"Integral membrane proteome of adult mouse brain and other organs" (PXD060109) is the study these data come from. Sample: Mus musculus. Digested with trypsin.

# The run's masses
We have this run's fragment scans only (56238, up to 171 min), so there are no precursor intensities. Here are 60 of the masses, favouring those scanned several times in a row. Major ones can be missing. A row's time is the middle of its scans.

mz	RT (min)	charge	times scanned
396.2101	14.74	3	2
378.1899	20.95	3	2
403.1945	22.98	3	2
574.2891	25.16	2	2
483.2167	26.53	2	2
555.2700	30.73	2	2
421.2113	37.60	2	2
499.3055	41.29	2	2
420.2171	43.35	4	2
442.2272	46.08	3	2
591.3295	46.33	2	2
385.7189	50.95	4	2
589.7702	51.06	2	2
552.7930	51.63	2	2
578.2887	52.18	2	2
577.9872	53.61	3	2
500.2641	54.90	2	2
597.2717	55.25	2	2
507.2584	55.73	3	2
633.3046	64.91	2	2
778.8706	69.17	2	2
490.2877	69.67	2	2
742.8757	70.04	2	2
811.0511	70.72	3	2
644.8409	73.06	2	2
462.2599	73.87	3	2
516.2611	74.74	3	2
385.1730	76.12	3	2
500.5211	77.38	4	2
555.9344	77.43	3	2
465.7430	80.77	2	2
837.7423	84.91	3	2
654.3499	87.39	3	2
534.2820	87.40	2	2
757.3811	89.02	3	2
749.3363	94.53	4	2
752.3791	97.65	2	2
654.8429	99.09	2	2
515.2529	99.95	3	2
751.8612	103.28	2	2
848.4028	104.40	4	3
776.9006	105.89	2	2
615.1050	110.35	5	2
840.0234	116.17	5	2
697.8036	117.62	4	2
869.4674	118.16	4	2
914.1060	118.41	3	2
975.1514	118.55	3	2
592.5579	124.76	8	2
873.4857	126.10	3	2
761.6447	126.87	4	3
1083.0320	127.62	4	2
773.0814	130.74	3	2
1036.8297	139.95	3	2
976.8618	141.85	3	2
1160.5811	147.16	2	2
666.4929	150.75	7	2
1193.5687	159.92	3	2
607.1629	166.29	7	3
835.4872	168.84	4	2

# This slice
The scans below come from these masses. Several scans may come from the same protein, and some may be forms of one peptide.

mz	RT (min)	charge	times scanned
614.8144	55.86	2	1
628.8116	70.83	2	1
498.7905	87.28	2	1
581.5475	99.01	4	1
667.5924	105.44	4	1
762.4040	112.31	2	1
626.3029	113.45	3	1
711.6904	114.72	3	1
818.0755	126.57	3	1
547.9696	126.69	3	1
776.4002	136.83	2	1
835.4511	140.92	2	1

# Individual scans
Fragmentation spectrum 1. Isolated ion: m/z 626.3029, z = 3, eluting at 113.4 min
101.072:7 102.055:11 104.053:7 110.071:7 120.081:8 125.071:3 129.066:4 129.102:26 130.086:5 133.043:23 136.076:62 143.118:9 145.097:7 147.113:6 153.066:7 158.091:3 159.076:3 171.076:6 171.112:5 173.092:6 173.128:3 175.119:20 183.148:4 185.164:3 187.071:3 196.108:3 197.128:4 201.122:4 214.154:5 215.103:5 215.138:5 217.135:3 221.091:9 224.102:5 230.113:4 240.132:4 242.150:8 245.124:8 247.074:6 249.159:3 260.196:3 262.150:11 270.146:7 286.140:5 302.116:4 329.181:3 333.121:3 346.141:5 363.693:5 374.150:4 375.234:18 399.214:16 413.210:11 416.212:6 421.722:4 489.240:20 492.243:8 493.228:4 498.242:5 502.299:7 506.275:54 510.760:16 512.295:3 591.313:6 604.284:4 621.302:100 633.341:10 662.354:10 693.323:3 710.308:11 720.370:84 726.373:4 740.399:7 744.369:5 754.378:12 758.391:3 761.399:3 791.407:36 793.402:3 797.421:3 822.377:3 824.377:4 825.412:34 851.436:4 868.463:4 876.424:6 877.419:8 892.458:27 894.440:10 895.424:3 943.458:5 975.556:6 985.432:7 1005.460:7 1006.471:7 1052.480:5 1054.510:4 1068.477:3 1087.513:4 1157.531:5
Annotation: 102.055 imm(E); 104.053 imm(M); 133.043 imm(C(cam)); 136.076 imm(Y); 143.118 internal-GI-CO; 145.097 internal-TA-CO; 158.091 y1-NH3; 171.112 internal-GI; 173.092 internal-TA; 173.128 internal-IS-CO; 175.119 y1; 201.122 internal-IS; 215.103 internal-VD; 221.091 b2; 245.124 y2-NH3; 247.074 internal-DM; 262.150 y2; 286.140 internal-AVD; 333.121 internal-AC(+57.02)T; 346.141 internal-VDM; 375.234 y3; 413.210 b7²⁺; 492.243 internal-KEYA; 493.228 b8²⁺; 506.275 y4; 591.313 b5; 604.284 y5-NH3; 621.302 y5; 720.370 y6; 754.378 b6; 791.407 y7; 797.421 a7; 825.412 b7; 892.458 y8; 985.432 b8; 1052.480 y9; 1068.477 b9-H2O; 1157.531 b10
Sequence: YGIKEYAC(+57.02)TAVDMISR
ID confidence: 0.99
Protein: Glycerol-3-phosphate dehydrogenase, mitochondrial (Gpd2, Q64521)
Further peaks fit a co-eluting peptide: SSIQITGALEDQMNQLK (3+), giving 147.113 y1; 260.196 y2; 416.212 b4; 502.299 y4; 633.341 y5; 761.399 y6; 876.424 y7; 1005.460 y8

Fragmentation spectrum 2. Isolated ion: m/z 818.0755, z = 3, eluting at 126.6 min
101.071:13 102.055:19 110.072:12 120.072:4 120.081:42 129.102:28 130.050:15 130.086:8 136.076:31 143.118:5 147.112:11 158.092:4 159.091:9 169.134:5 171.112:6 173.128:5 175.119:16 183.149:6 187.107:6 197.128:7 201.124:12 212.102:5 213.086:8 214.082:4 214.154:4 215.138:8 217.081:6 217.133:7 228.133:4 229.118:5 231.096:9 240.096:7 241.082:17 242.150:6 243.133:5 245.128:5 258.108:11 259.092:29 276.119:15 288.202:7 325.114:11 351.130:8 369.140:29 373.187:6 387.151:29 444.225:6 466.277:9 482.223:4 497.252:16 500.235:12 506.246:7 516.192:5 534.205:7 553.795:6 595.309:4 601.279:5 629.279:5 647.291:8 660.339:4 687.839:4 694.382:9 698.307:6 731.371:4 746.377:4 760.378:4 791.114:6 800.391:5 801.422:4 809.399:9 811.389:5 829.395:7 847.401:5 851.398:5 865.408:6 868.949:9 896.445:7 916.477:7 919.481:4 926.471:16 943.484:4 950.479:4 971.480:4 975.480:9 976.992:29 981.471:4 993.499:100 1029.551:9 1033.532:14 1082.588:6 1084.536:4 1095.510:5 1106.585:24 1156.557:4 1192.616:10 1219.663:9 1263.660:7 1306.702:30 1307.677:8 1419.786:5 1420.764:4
Annotation: 101.071 imm(Q); 102.055 a1; 129.102 y1-H2O; 130.050 b1; 130.086 y1-NH3; 136.076 imm(Y); 147.112 y1; 173.128 internal-IS-CO; 197.128 internal-LT-H2O; 201.124 internal-IS; 214.154 internal-QL-CO; 215.138 internal-LT; 217.081 internal-TD; 229.118 internal-DI; 231.096 a2; 240.096 internal-EQ-H2O; 241.082 b2-H2O; 242.150 internal-QL; 243.133 internal-EI; 258.108 internal-EQ; 259.092 b2; 369.140 b3-H2O; 387.151 b3; 466.277 y3; 482.223 b4-H2O; 497.252 y8²⁺; 500.235 b4; 553.795 y9²⁺; 601.279 b5; 694.382 y5; 868.949 y15²⁺; 896.445 y7; 926.471 y16²⁺; 975.480 y8-H2O; 976.992 y17²⁺; 993.499 y8; 1033.532 y18²⁺; 1106.585 y9; 1219.663 y10; 1306.702 y11; 1419.786 y12
Sequence: (+27.99)-TEQLTDSTEISLLPSDIDRYK
ID confidence: 0.55
Other possibilities: T(+27.99)EQLTDSTEISLLPSDIDRYK 0.25
The site of the modification is ambiguous.
Protein: Glycerol-3-phosphate dehydrogenase, mitochondrial (Gpd2, Q64521)

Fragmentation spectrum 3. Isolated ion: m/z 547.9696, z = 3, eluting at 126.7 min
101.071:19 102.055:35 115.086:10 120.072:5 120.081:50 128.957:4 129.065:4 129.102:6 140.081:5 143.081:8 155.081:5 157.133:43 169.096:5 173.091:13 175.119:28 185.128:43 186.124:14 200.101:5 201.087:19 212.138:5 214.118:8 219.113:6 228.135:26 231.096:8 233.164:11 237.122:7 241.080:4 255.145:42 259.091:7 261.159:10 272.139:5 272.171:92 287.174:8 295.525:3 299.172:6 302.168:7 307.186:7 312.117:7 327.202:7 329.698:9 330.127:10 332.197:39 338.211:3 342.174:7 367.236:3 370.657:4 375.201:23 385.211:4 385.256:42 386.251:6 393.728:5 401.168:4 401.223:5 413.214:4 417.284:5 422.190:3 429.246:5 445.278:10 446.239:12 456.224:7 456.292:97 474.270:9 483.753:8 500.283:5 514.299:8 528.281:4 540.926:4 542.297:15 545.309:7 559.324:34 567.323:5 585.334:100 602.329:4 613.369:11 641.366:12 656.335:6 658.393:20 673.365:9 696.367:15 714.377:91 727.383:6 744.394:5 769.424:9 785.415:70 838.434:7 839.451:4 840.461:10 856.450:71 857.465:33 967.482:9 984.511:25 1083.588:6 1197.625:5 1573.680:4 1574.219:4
Annotation: 101.071 imm(Q); 102.055 imm(E); 115.086 internal-AA-CO; 120.081 imm(F); 143.081 internal-AA; 157.133 a2; 173.091 internal-AE-CO; 175.119 y1; 185.128 b2; 186.124 internal-NV-CO; 200.101 internal-QA; 201.087 internal-AE; 214.118 internal-NV; 219.113 internal-AF; 228.135 internal-LN; 231.096 internal-EE-CO; 233.164 internal-FL-CO; 241.080 internal-EE-H2O; 255.145 y2-NH3; 259.091 internal-EE; 261.159 internal-FL; 272.171 y2; 299.172 internal-VQA; 312.117 internal-AEE-H2O; 327.202 internal-LNV; 330.127 internal-AEE; 332.197 b3; 342.174 internal-NVQ; 375.201 internal-FLN; 385.256 y3; 401.168 internal-AAEE; 413.214 internal-NVQA; 417.284 a4; 445.278 b4; 446.239 internal-AFLN; 456.292 y4; 474.270 internal-FLNV; 483.753 y9-H2O²⁺; 542.297 y10²⁺; 559.324 b5; 567.323 y5-H2O; 585.334 y5; 641.366 b6-NH3; 658.393 b6; 696.367 y6-H2O; 714.377 y6; 769.424 b7-NH3; 785.415 y7; 838.434 y8-H2O; 840.461 b8-NH3; 856.450 y8; 967.482 y9-NH3; 984.511 y9; 1083.588 y10; 1197.625 y11
Sequence: LAFLNVQAAEEALPR
ID confidence: 0.99
Protein: Glycerol-3-phosphate dehydrogenase, mitochondrial (Gpd2, Q64521)

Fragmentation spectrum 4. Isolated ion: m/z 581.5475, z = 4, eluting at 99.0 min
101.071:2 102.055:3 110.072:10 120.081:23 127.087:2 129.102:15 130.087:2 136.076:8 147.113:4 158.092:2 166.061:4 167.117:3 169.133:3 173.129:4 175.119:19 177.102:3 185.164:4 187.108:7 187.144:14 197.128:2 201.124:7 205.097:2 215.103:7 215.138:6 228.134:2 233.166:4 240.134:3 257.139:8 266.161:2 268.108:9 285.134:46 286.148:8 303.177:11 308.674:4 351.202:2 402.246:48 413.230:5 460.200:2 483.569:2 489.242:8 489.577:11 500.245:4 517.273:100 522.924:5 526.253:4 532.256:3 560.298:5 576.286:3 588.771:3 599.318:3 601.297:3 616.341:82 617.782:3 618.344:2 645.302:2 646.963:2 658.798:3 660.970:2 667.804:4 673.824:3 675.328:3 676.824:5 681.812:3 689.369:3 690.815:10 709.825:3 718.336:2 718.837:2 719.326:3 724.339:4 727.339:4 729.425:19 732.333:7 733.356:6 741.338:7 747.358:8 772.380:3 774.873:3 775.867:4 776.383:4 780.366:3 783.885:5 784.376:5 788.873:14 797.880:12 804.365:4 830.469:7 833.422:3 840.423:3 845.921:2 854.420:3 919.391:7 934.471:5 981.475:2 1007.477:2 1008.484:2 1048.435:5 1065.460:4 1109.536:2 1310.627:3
Annotation: 101.071 imm(Q); 102.055 imm(E); 110.072 imm(H); 120.081 imm(F); 158.092 y1-NH3; 175.119 y1; 177.102 internal-GF-CO; 187.108 internal-VD-CO; 187.144 internal-IT-CO; 197.128 internal-IT-H2O; 205.097 internal-GF; 215.103 internal-VD; 215.138 internal-IT; 228.134 internal-VQ; 257.139 a2; 266.161 internal-HK; 285.134 b2; 286.148 y2-NH3; 303.177 y2; 308.674 y5²⁺; 402.246 y3; 413.230 b3; 460.200 b7²⁺; 500.245 y4-NH3; 517.273 y4; 532.256 b13³⁺; 560.298 b4; 588.771 b9²⁺; 599.318 y5-NH3; 616.341 y5; 675.328 b5; 681.812 b11-H2O²⁺; 690.815 b11²⁺; 729.425 y6; 747.358 b12²⁺; 788.873 b13-H2O²⁺; 797.880 b13²⁺; 804.365 b6; 830.469 y7; 854.420 b14²⁺; 919.391 b7; 1048.435 b8
Sequence: FHKFDEDEKGFITIVDVQR
ID confidence: 0.99
Protein: Glycerol-3-phosphate dehydrogenase, mitochondrial (Gpd2, Q64521)

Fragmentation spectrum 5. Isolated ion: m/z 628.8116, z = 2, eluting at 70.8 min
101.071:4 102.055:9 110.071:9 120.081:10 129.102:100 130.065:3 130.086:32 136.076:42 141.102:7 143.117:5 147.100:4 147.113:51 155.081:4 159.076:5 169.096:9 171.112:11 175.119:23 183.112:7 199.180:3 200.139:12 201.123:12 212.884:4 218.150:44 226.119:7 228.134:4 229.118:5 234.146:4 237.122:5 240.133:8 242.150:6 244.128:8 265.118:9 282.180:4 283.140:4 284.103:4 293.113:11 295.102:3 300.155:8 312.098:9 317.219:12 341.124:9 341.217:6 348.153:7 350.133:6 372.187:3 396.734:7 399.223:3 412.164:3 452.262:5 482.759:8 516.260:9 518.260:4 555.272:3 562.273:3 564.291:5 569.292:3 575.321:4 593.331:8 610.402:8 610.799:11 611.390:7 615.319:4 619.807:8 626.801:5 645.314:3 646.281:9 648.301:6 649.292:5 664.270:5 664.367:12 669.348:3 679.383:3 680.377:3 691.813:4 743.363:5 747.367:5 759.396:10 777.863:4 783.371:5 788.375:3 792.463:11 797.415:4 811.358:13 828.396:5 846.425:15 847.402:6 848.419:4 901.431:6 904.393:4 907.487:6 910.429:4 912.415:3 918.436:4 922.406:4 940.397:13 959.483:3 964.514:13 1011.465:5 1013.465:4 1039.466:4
Annotation: 102.055 a1; 120.081 imm(F); 129.102 y1-H2O; 130.086 y1-NH3; 136.076 imm(Y); 143.117 internal-VA-CO; 147.113 y1; 171.112 internal-VA; 200.139 y2-H2O; 201.123 y2-NH3; 218.150 y2; 229.118 internal-EV; 244.128 internal-DK; 265.118 a2; 293.113 b2; 300.155 internal-EVA; 317.219 y3; 348.153 internal-AFE; 350.133 b3; 372.187 internal-GDKA; 396.734 y7²⁺; 482.759 y9²⁺; 564.291 y10²⁺; 575.321 y5-H2O; 593.331 y5; 619.807 prec-H2O²⁺; 646.281 b6-H2O; 664.367 y6; 783.371 a7; 792.463 y7; 811.358 b7; 907.487 y8; 912.415 a8; 922.406 b8-H2O; 940.397 b8; 964.514 y9; 1039.466 b9
Sequence: (+27.99)-TYGDKAFEVAK
ID confidence: 0.85
Protein: Glycerol-3-phosphate dehydrogenase, mitochondrial (Gpd2, Q64521)

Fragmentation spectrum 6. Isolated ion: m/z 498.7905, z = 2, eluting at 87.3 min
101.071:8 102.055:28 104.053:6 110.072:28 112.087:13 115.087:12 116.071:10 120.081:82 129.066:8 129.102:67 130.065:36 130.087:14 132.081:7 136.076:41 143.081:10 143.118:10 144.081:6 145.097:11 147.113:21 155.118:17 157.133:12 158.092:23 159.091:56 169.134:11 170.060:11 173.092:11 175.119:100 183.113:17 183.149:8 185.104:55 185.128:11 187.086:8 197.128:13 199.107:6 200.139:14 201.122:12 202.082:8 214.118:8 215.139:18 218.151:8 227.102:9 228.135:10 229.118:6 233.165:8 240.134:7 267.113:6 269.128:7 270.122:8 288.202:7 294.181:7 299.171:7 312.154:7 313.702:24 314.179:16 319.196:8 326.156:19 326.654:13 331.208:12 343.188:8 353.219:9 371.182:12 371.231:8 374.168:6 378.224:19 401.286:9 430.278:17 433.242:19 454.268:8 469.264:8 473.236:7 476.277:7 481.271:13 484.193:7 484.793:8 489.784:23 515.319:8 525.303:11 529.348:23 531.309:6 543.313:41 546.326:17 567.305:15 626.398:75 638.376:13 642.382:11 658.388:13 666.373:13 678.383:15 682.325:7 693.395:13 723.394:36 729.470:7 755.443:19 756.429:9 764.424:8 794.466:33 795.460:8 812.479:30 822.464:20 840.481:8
Annotation: 112.087 imm(R-NH3); 158.092 y1-NH3; 159.091 imm(W); 175.119 y1; 185.104 b1; 313.702 y6²⁺; 314.179 y3-NH3; 331.208 y3; 343.188 a2; 353.219 internal-PVVG; 371.182 b2; 430.278 y4; 489.784 prec-H2O²⁺; 529.348 y5; 567.305 b4; 626.398 y6; 638.376 a5; 666.373 b5; 723.394 b6; 794.466 a7; 795.460 y7-NH3; 812.479 y7; 822.464 b7
Sequence: (+27.99)-RWPVVGVR
ID confidence: 0.85
Protein: Glycerol-3-phosphate dehydrogenase, mitochondrial (Gpd2, Q64521)

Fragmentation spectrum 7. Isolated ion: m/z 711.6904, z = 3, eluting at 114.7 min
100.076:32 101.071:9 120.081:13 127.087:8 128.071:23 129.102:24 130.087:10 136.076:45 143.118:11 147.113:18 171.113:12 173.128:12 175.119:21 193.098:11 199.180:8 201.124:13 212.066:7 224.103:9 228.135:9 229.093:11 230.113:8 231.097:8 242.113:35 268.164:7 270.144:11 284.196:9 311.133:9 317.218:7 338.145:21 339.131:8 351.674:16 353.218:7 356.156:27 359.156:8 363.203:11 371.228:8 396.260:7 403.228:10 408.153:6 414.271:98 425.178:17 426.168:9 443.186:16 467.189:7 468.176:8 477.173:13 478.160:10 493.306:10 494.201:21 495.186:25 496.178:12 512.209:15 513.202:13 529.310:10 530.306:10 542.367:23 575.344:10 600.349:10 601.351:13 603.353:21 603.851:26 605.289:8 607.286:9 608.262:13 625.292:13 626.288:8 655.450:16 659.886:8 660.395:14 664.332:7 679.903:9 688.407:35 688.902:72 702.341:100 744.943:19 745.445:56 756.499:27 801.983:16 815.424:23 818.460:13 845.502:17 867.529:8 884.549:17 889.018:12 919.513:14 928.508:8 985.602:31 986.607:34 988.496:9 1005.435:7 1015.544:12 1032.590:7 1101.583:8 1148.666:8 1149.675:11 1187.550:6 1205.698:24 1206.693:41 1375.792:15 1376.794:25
Annotation: 101.071 imm(Q); 175.119 y1; 231.097 b2; 351.674 y6²⁺; 359.156 b3; 403.228 y3; 605.289 y5; 702.341 y6; 815.424 y7; 928.508 y8; 1005.435 b9; 1015.544 y9; 1187.550 b11-H2O
Sequence: TEQLTDSTEISLLPSDIDR
ID confidence: 0.90
Protein: Glycerol-3-phosphate dehydrogenase, mitochondrial (Gpd2, Q64521)
Further peaks fit a co-eluting peptide: STTLRVDQSILTGESVSVIK (3+), giving 147.113 y1; 818.460 y8; 919.513 y9; 1032.590 y10; 1101.583 b10

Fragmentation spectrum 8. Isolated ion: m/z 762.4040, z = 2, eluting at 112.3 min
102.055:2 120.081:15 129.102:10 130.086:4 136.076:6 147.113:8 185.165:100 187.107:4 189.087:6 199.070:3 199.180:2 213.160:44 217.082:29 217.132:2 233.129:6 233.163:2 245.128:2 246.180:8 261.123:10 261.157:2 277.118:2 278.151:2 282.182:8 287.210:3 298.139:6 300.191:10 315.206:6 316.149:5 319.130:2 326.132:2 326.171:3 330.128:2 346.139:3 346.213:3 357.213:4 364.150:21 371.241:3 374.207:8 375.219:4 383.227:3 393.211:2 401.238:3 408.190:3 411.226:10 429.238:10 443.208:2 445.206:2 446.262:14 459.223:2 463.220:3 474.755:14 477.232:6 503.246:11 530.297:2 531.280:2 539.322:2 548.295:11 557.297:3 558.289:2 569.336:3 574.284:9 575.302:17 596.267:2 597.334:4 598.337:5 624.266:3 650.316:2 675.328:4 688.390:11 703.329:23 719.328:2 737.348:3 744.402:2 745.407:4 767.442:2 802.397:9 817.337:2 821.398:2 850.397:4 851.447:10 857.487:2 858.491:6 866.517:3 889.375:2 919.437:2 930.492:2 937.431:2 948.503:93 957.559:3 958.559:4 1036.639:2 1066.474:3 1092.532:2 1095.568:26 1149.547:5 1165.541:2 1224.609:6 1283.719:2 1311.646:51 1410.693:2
Annotation: 102.055 imm(E); 120.081 imm(F); 129.102 y1-H2O; 130.086 y1-NH3; 136.076 imm(Y); 147.113 y1; 185.165 a2; 187.107 internal-VS; 189.087 internal-SE-CO; 199.070 internal-SE-H2O; 213.160 b2; 217.082 internal-SE; 217.132 internal-FP-CO; 233.129 internal-PY-CO; 245.128 internal-FP; 246.180 y2; 261.123 internal-PY; 277.118 internal-EF; 282.182 b3-H2O; 298.139 internal-VSE-H2O; 300.191 b3; 316.149 internal-VSE; 330.128 internal-EAE; 346.139 internal-SEF-H2O; 357.213 y3-H2O; 364.150 internal-SEF; 374.207 internal-PYI; 375.219 y3; 401.238 a4; 408.190 internal-FPY; 411.226 b4-H2O; 429.238 b4; 446.262 y4; 463.220 internal-VSEF; 474.755 y8²⁺; 477.232 internal-YIEA; 503.246 internal-PYIE; 548.295 y9²⁺; 557.297 y5-H2O; 558.289 b5-H2O; 574.284 internal-PYIEA; 575.302 y5; 688.390 y6; 703.329 internal-PYIEAE; 851.447 y7; 930.492 y8-H2O; 948.503 y8; 1095.568 y9; 1224.609 y10; 1311.646 y11
Sequence: LVSEFPYIEAEVK
ID confidence: 0.99
Protein: Glycerol-3-phosphate dehydrogenase, mitochondrial (Gpd2, Q64521)

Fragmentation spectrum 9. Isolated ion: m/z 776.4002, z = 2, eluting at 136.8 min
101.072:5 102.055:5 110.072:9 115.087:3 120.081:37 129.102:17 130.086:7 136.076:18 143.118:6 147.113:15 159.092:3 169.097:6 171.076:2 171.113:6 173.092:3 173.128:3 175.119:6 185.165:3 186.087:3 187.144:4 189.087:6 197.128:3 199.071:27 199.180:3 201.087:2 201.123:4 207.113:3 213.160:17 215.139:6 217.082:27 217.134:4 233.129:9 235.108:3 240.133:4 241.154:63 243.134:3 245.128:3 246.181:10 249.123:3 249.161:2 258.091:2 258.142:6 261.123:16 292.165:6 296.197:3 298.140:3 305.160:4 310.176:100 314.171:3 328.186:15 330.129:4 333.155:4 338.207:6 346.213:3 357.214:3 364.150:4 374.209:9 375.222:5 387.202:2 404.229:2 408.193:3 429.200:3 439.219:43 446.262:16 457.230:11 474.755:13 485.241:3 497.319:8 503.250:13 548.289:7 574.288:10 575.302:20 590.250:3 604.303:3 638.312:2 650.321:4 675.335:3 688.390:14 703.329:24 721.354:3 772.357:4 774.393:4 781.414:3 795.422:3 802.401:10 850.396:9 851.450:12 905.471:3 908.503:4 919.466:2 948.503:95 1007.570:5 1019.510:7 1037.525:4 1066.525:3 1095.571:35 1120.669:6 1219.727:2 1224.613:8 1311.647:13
Relative to scan 8, the neutral mass is about 27.99 Da heavier. Recurring here: that scan's y6, y7, y8, y8²⁺, y9, y9²⁺, y10 and y11. Shifted by that mass: scan 8's b2 to 241.154, b3 to 328.186, b4 to 457.230.
Annotation: 102.055 imm(E); 120.081 imm(F); 129.102 y1-H2O; 130.086 y1-NH3; 136.076 imm(Y); 147.113 y1; 173.092 internal-EA-CO; 189.087 internal-SE-CO; 199.071 internal-SE-H2O; 201.087 internal-EA; 213.160 a2; 215.139 internal-IE-CO; 217.082 internal-SE; 217.134 internal-FP-CO; 233.129 internal-PY-CO; 241.154 b2; 243.134 internal-IE; 245.128 internal-FP; 246.181 y2; 261.123 internal-PY; 310.176 b3-H2O; 314.171 internal-IEA; 328.186 b3; 330.129 internal-EAE; 357.214 y3-H2O; 364.150 internal-SEF; 374.209 internal-PYI; 375.222 y3; 408.193 internal-FPY; 429.200 internal-EAEV; 439.219 b4-H2O; 446.262 y4; 457.230 b4; 474.755 y8²⁺; 503.250 internal-PYIE; 548.289 y9²⁺; 574.288 internal-PYIEA; 575.302 y5; 604.303 b5; 688.390 y6; 703.329 internal-PYIEAE; 851.450 y7; 948.503 y8; 1095.571 y9; 1224.613 y10; 1311.647 y11
Sequence: (+27.99)-LVSEFPYIEAEVK
ID confidence: 0.90
Protein: Glycerol-3-phosphate dehydrogenase, mitochondrial (Gpd2, Q64521)

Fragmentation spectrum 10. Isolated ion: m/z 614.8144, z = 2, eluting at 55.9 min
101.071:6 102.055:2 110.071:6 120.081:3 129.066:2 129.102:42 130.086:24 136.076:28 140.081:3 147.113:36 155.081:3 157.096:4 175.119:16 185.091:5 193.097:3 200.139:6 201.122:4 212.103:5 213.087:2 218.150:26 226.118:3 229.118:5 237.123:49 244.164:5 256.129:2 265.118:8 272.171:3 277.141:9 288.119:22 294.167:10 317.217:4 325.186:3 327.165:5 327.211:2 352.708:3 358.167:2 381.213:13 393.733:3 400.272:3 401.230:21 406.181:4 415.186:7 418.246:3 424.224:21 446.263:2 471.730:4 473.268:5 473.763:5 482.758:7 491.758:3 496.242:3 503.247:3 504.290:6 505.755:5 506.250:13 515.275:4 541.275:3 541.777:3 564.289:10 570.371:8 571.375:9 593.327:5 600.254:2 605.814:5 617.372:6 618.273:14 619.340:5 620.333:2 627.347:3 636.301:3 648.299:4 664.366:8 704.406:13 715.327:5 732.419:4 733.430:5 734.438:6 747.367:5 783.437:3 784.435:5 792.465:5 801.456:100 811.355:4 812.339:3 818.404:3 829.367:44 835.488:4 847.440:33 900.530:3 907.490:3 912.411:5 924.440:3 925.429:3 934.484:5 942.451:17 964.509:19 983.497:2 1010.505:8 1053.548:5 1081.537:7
Against scan 5, the neutral mass is about 27.99 Da lighter. The peaks in common include scan 5's y3, y5, y6, y7, y8, y9, y9²⁺ and y10²⁺. Shifted by that mass: that scan's b2 to 265.118, b8 to 912.411.
Annotation: 102.055 imm(E); 120.081 imm(F); 129.102 y1-H2O; 130.086 y1-NH3; 136.076 imm(Y); 147.113 y1; 200.139 y2-H2O; 201.122 y2-NH3; 218.150 y2; 237.123 a2; 265.118 b2; 317.217 y3; 446.263 y4; 482.758 y9²⁺; 506.250 b9²⁺; 564.289 y10²⁺; 593.327 y5; 605.814 prec-H2O²⁺; 636.301 b6; 664.366 y6; 792.465 y7; 907.490 y8; 912.411 b8; 964.509 y9
Sequence: TYGDKAFEVAK
ID confidence: 0.99
Protein: Glycerol-3-phosphate dehydrogenase, mitochondrial (Gpd2, Q64521)
Further peaks fit a co-eluting peptide: HRPDLIDYAK (2+), giving 294.167 b2; 381.213 y3; 496.242 y4; 732.419 b6; 847.440 b7; 934.484 y8; 1010.505 b8; 1081.537 b9

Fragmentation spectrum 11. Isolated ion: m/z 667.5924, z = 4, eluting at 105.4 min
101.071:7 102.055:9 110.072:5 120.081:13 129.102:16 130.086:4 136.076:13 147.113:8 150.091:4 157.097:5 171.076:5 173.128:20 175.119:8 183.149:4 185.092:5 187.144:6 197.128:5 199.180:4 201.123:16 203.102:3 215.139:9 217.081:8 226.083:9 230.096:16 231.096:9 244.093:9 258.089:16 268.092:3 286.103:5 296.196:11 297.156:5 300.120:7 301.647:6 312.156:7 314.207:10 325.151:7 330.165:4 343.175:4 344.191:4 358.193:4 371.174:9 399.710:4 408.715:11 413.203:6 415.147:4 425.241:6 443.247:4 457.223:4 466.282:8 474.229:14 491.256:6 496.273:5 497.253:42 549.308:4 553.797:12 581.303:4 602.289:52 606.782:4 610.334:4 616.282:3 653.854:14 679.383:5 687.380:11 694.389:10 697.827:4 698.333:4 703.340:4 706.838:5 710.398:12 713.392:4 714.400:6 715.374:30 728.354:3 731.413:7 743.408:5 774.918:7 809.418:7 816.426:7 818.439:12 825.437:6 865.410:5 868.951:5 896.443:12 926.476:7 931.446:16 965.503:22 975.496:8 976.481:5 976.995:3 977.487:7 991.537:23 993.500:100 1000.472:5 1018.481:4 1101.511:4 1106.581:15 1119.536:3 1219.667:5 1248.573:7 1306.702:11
Annotation: 101.071 imm(Q); 102.055 imm(E); 129.102 y1-H2O; 130.086 y1-NH3; 136.076 imm(Y); 147.113 y1; 157.097 internal-PS-CO; 173.128 internal-IS-CO; 185.092 internal-PS; 187.144 internal-LT-CO; 197.128 internal-LT-H2O; 201.123 internal-IS; 203.102 internal-TE-CO; 215.139 internal-LT; 217.081 internal-TD; 231.096 internal-TE; 296.196 internal-ISL-H2O; 300.120 internal-PSD; 301.647 b5²⁺; 312.156 internal-LTD-H2O; 314.207 internal-ISL; 330.165 internal-LTD; 358.193 b6²⁺; 399.710 b7-H2O²⁺; 408.715 b7²⁺; 413.203 internal-LPSD; 443.247 internal-EISL; 457.223 b8-H2O²⁺; 466.282 y3; 474.229 b4; 497.253 y8²⁺; 553.797 y9²⁺; 581.303 y4; 602.289 b5; 610.334 y10²⁺; 616.282 b11-NH3²⁺; 653.854 y11²⁺; 687.380 a6; 694.389 y5; 710.398 y12²⁺; 715.374 b6; 774.918 y13²⁺; 809.418 y6; 816.426 b7; 825.437 y14²⁺; 868.951 y15²⁺; 896.443 y7; 926.476 y16²⁺; 931.446 b8; 975.496 y8-H2O; 976.481 y8-NH3; 976.995 y17²⁺; 993.500 y8; 1000.472 b9-H2O; 1018.481 b9; 1101.511 b10-H2O; 1106.581 y9; 1119.536 b10; 1219.667 y10; 1248.573 b11; 1306.702 y11
Sequence: SRTEQLTDSTEISLLPSDIDRYK
ID confidence: 0.99
Protein: Glycerol-3-phosphate dehydrogenase, mitochondrial (Gpd2, Q64521)

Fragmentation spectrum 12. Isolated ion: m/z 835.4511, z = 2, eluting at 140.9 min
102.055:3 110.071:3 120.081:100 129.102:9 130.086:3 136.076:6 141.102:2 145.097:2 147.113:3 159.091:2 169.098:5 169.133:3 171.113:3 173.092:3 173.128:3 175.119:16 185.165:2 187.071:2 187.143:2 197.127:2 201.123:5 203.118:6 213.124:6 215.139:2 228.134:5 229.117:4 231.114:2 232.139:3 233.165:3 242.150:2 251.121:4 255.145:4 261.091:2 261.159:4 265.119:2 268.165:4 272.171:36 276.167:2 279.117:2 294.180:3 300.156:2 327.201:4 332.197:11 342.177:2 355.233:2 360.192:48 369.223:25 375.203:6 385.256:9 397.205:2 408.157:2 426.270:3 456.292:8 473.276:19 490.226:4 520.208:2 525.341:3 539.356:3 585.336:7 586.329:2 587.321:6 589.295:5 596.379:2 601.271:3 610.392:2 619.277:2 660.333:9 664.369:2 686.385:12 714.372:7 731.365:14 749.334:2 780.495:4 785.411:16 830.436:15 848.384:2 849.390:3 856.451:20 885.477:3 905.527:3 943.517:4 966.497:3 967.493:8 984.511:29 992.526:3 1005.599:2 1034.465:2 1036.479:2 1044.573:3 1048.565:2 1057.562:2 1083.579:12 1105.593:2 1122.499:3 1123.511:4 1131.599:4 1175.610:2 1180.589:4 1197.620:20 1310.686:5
Compared with scan 3, this peptide measures about 28.00 Da heavier. Shared peaks include scan 3's y4, y5, y6, y7, y8, y9, y10 and y11. Shifted by that mass: that scan's b2 to 213.124, b3 to 360.192, b4 to 473.276, b5 to 587.321, b6 to 686.385.
Annotation: 102.055 imm(E); 120.081 imm(F); 175.119 y1; 213.124 b2; 228.134 internal-LN; 233.165 internal-FL-CO; 255.145 y2-NH3; 261.159 internal-FL; 272.171 y2; 327.201 internal-LNV; 332.197 a3; 342.177 b3-H2O; 360.192 b3; 375.203 internal-FLN; 385.256 y3; 456.292 y4; 473.276 b4; 585.336 y5; 587.321 b5; 686.385 b6; 714.372 y6; 785.411 y7; 856.451 y8; 885.477 b8; 966.497 y9-H2O; 967.493 y9-NH3; 984.511 y9; 1083.579 y10; 1180.589 y11-NH3; 1197.620 y11
Sequence: (+27.99)-LAFLNVQAAEEALPR
ID confidence: 0.90
Protein: Glycerol-3-phosphate dehydrogenase, mitochondrial (Gpd2, Q64521)

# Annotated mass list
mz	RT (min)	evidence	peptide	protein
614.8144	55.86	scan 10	TYGDKAFEVAK	Gpd2
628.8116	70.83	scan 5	(+27.99)-TYGDKAFEVAK	Gpd2
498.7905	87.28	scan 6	(+27.99)-RWPVVGVR	Gpd2
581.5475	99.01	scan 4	FHKFDEDEKGFITIVDVQR	Gpd2
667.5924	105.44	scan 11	SRTEQLTDSTEISLLPSDIDRYK	Gpd2
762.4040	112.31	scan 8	LVSEFPYIEAEVK	Gpd2
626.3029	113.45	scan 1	YGIKEYAC(+57.02)TAVDMISR	Gpd2
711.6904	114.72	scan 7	TEQLTDSTEISLLPSDIDR	Gpd2
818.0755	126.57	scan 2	(+27.99)-TEQLTDSTEISLLPSDIDRYK (site uncertain)	Gpd2
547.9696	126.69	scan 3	LAFLNVQAAEEALPR	Gpd2
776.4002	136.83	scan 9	(+27.99)-LVSEFPYIEAEVK	Gpd2
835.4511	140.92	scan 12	(+27.99)-LAFLNVQAAEEALPR	Gpd2

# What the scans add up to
- Scans 1, 2, 3, 4, 5, 6, 7, 8, 9, 10, 11 and 12: 9 peptides of Glycerol-3-phosphate dehydrogenase, mitochondrial (Gpd2, Q64521). These scans cover residues 500-510, 518-554, 558-572, 607-629 and 632-650 of its 727 residues.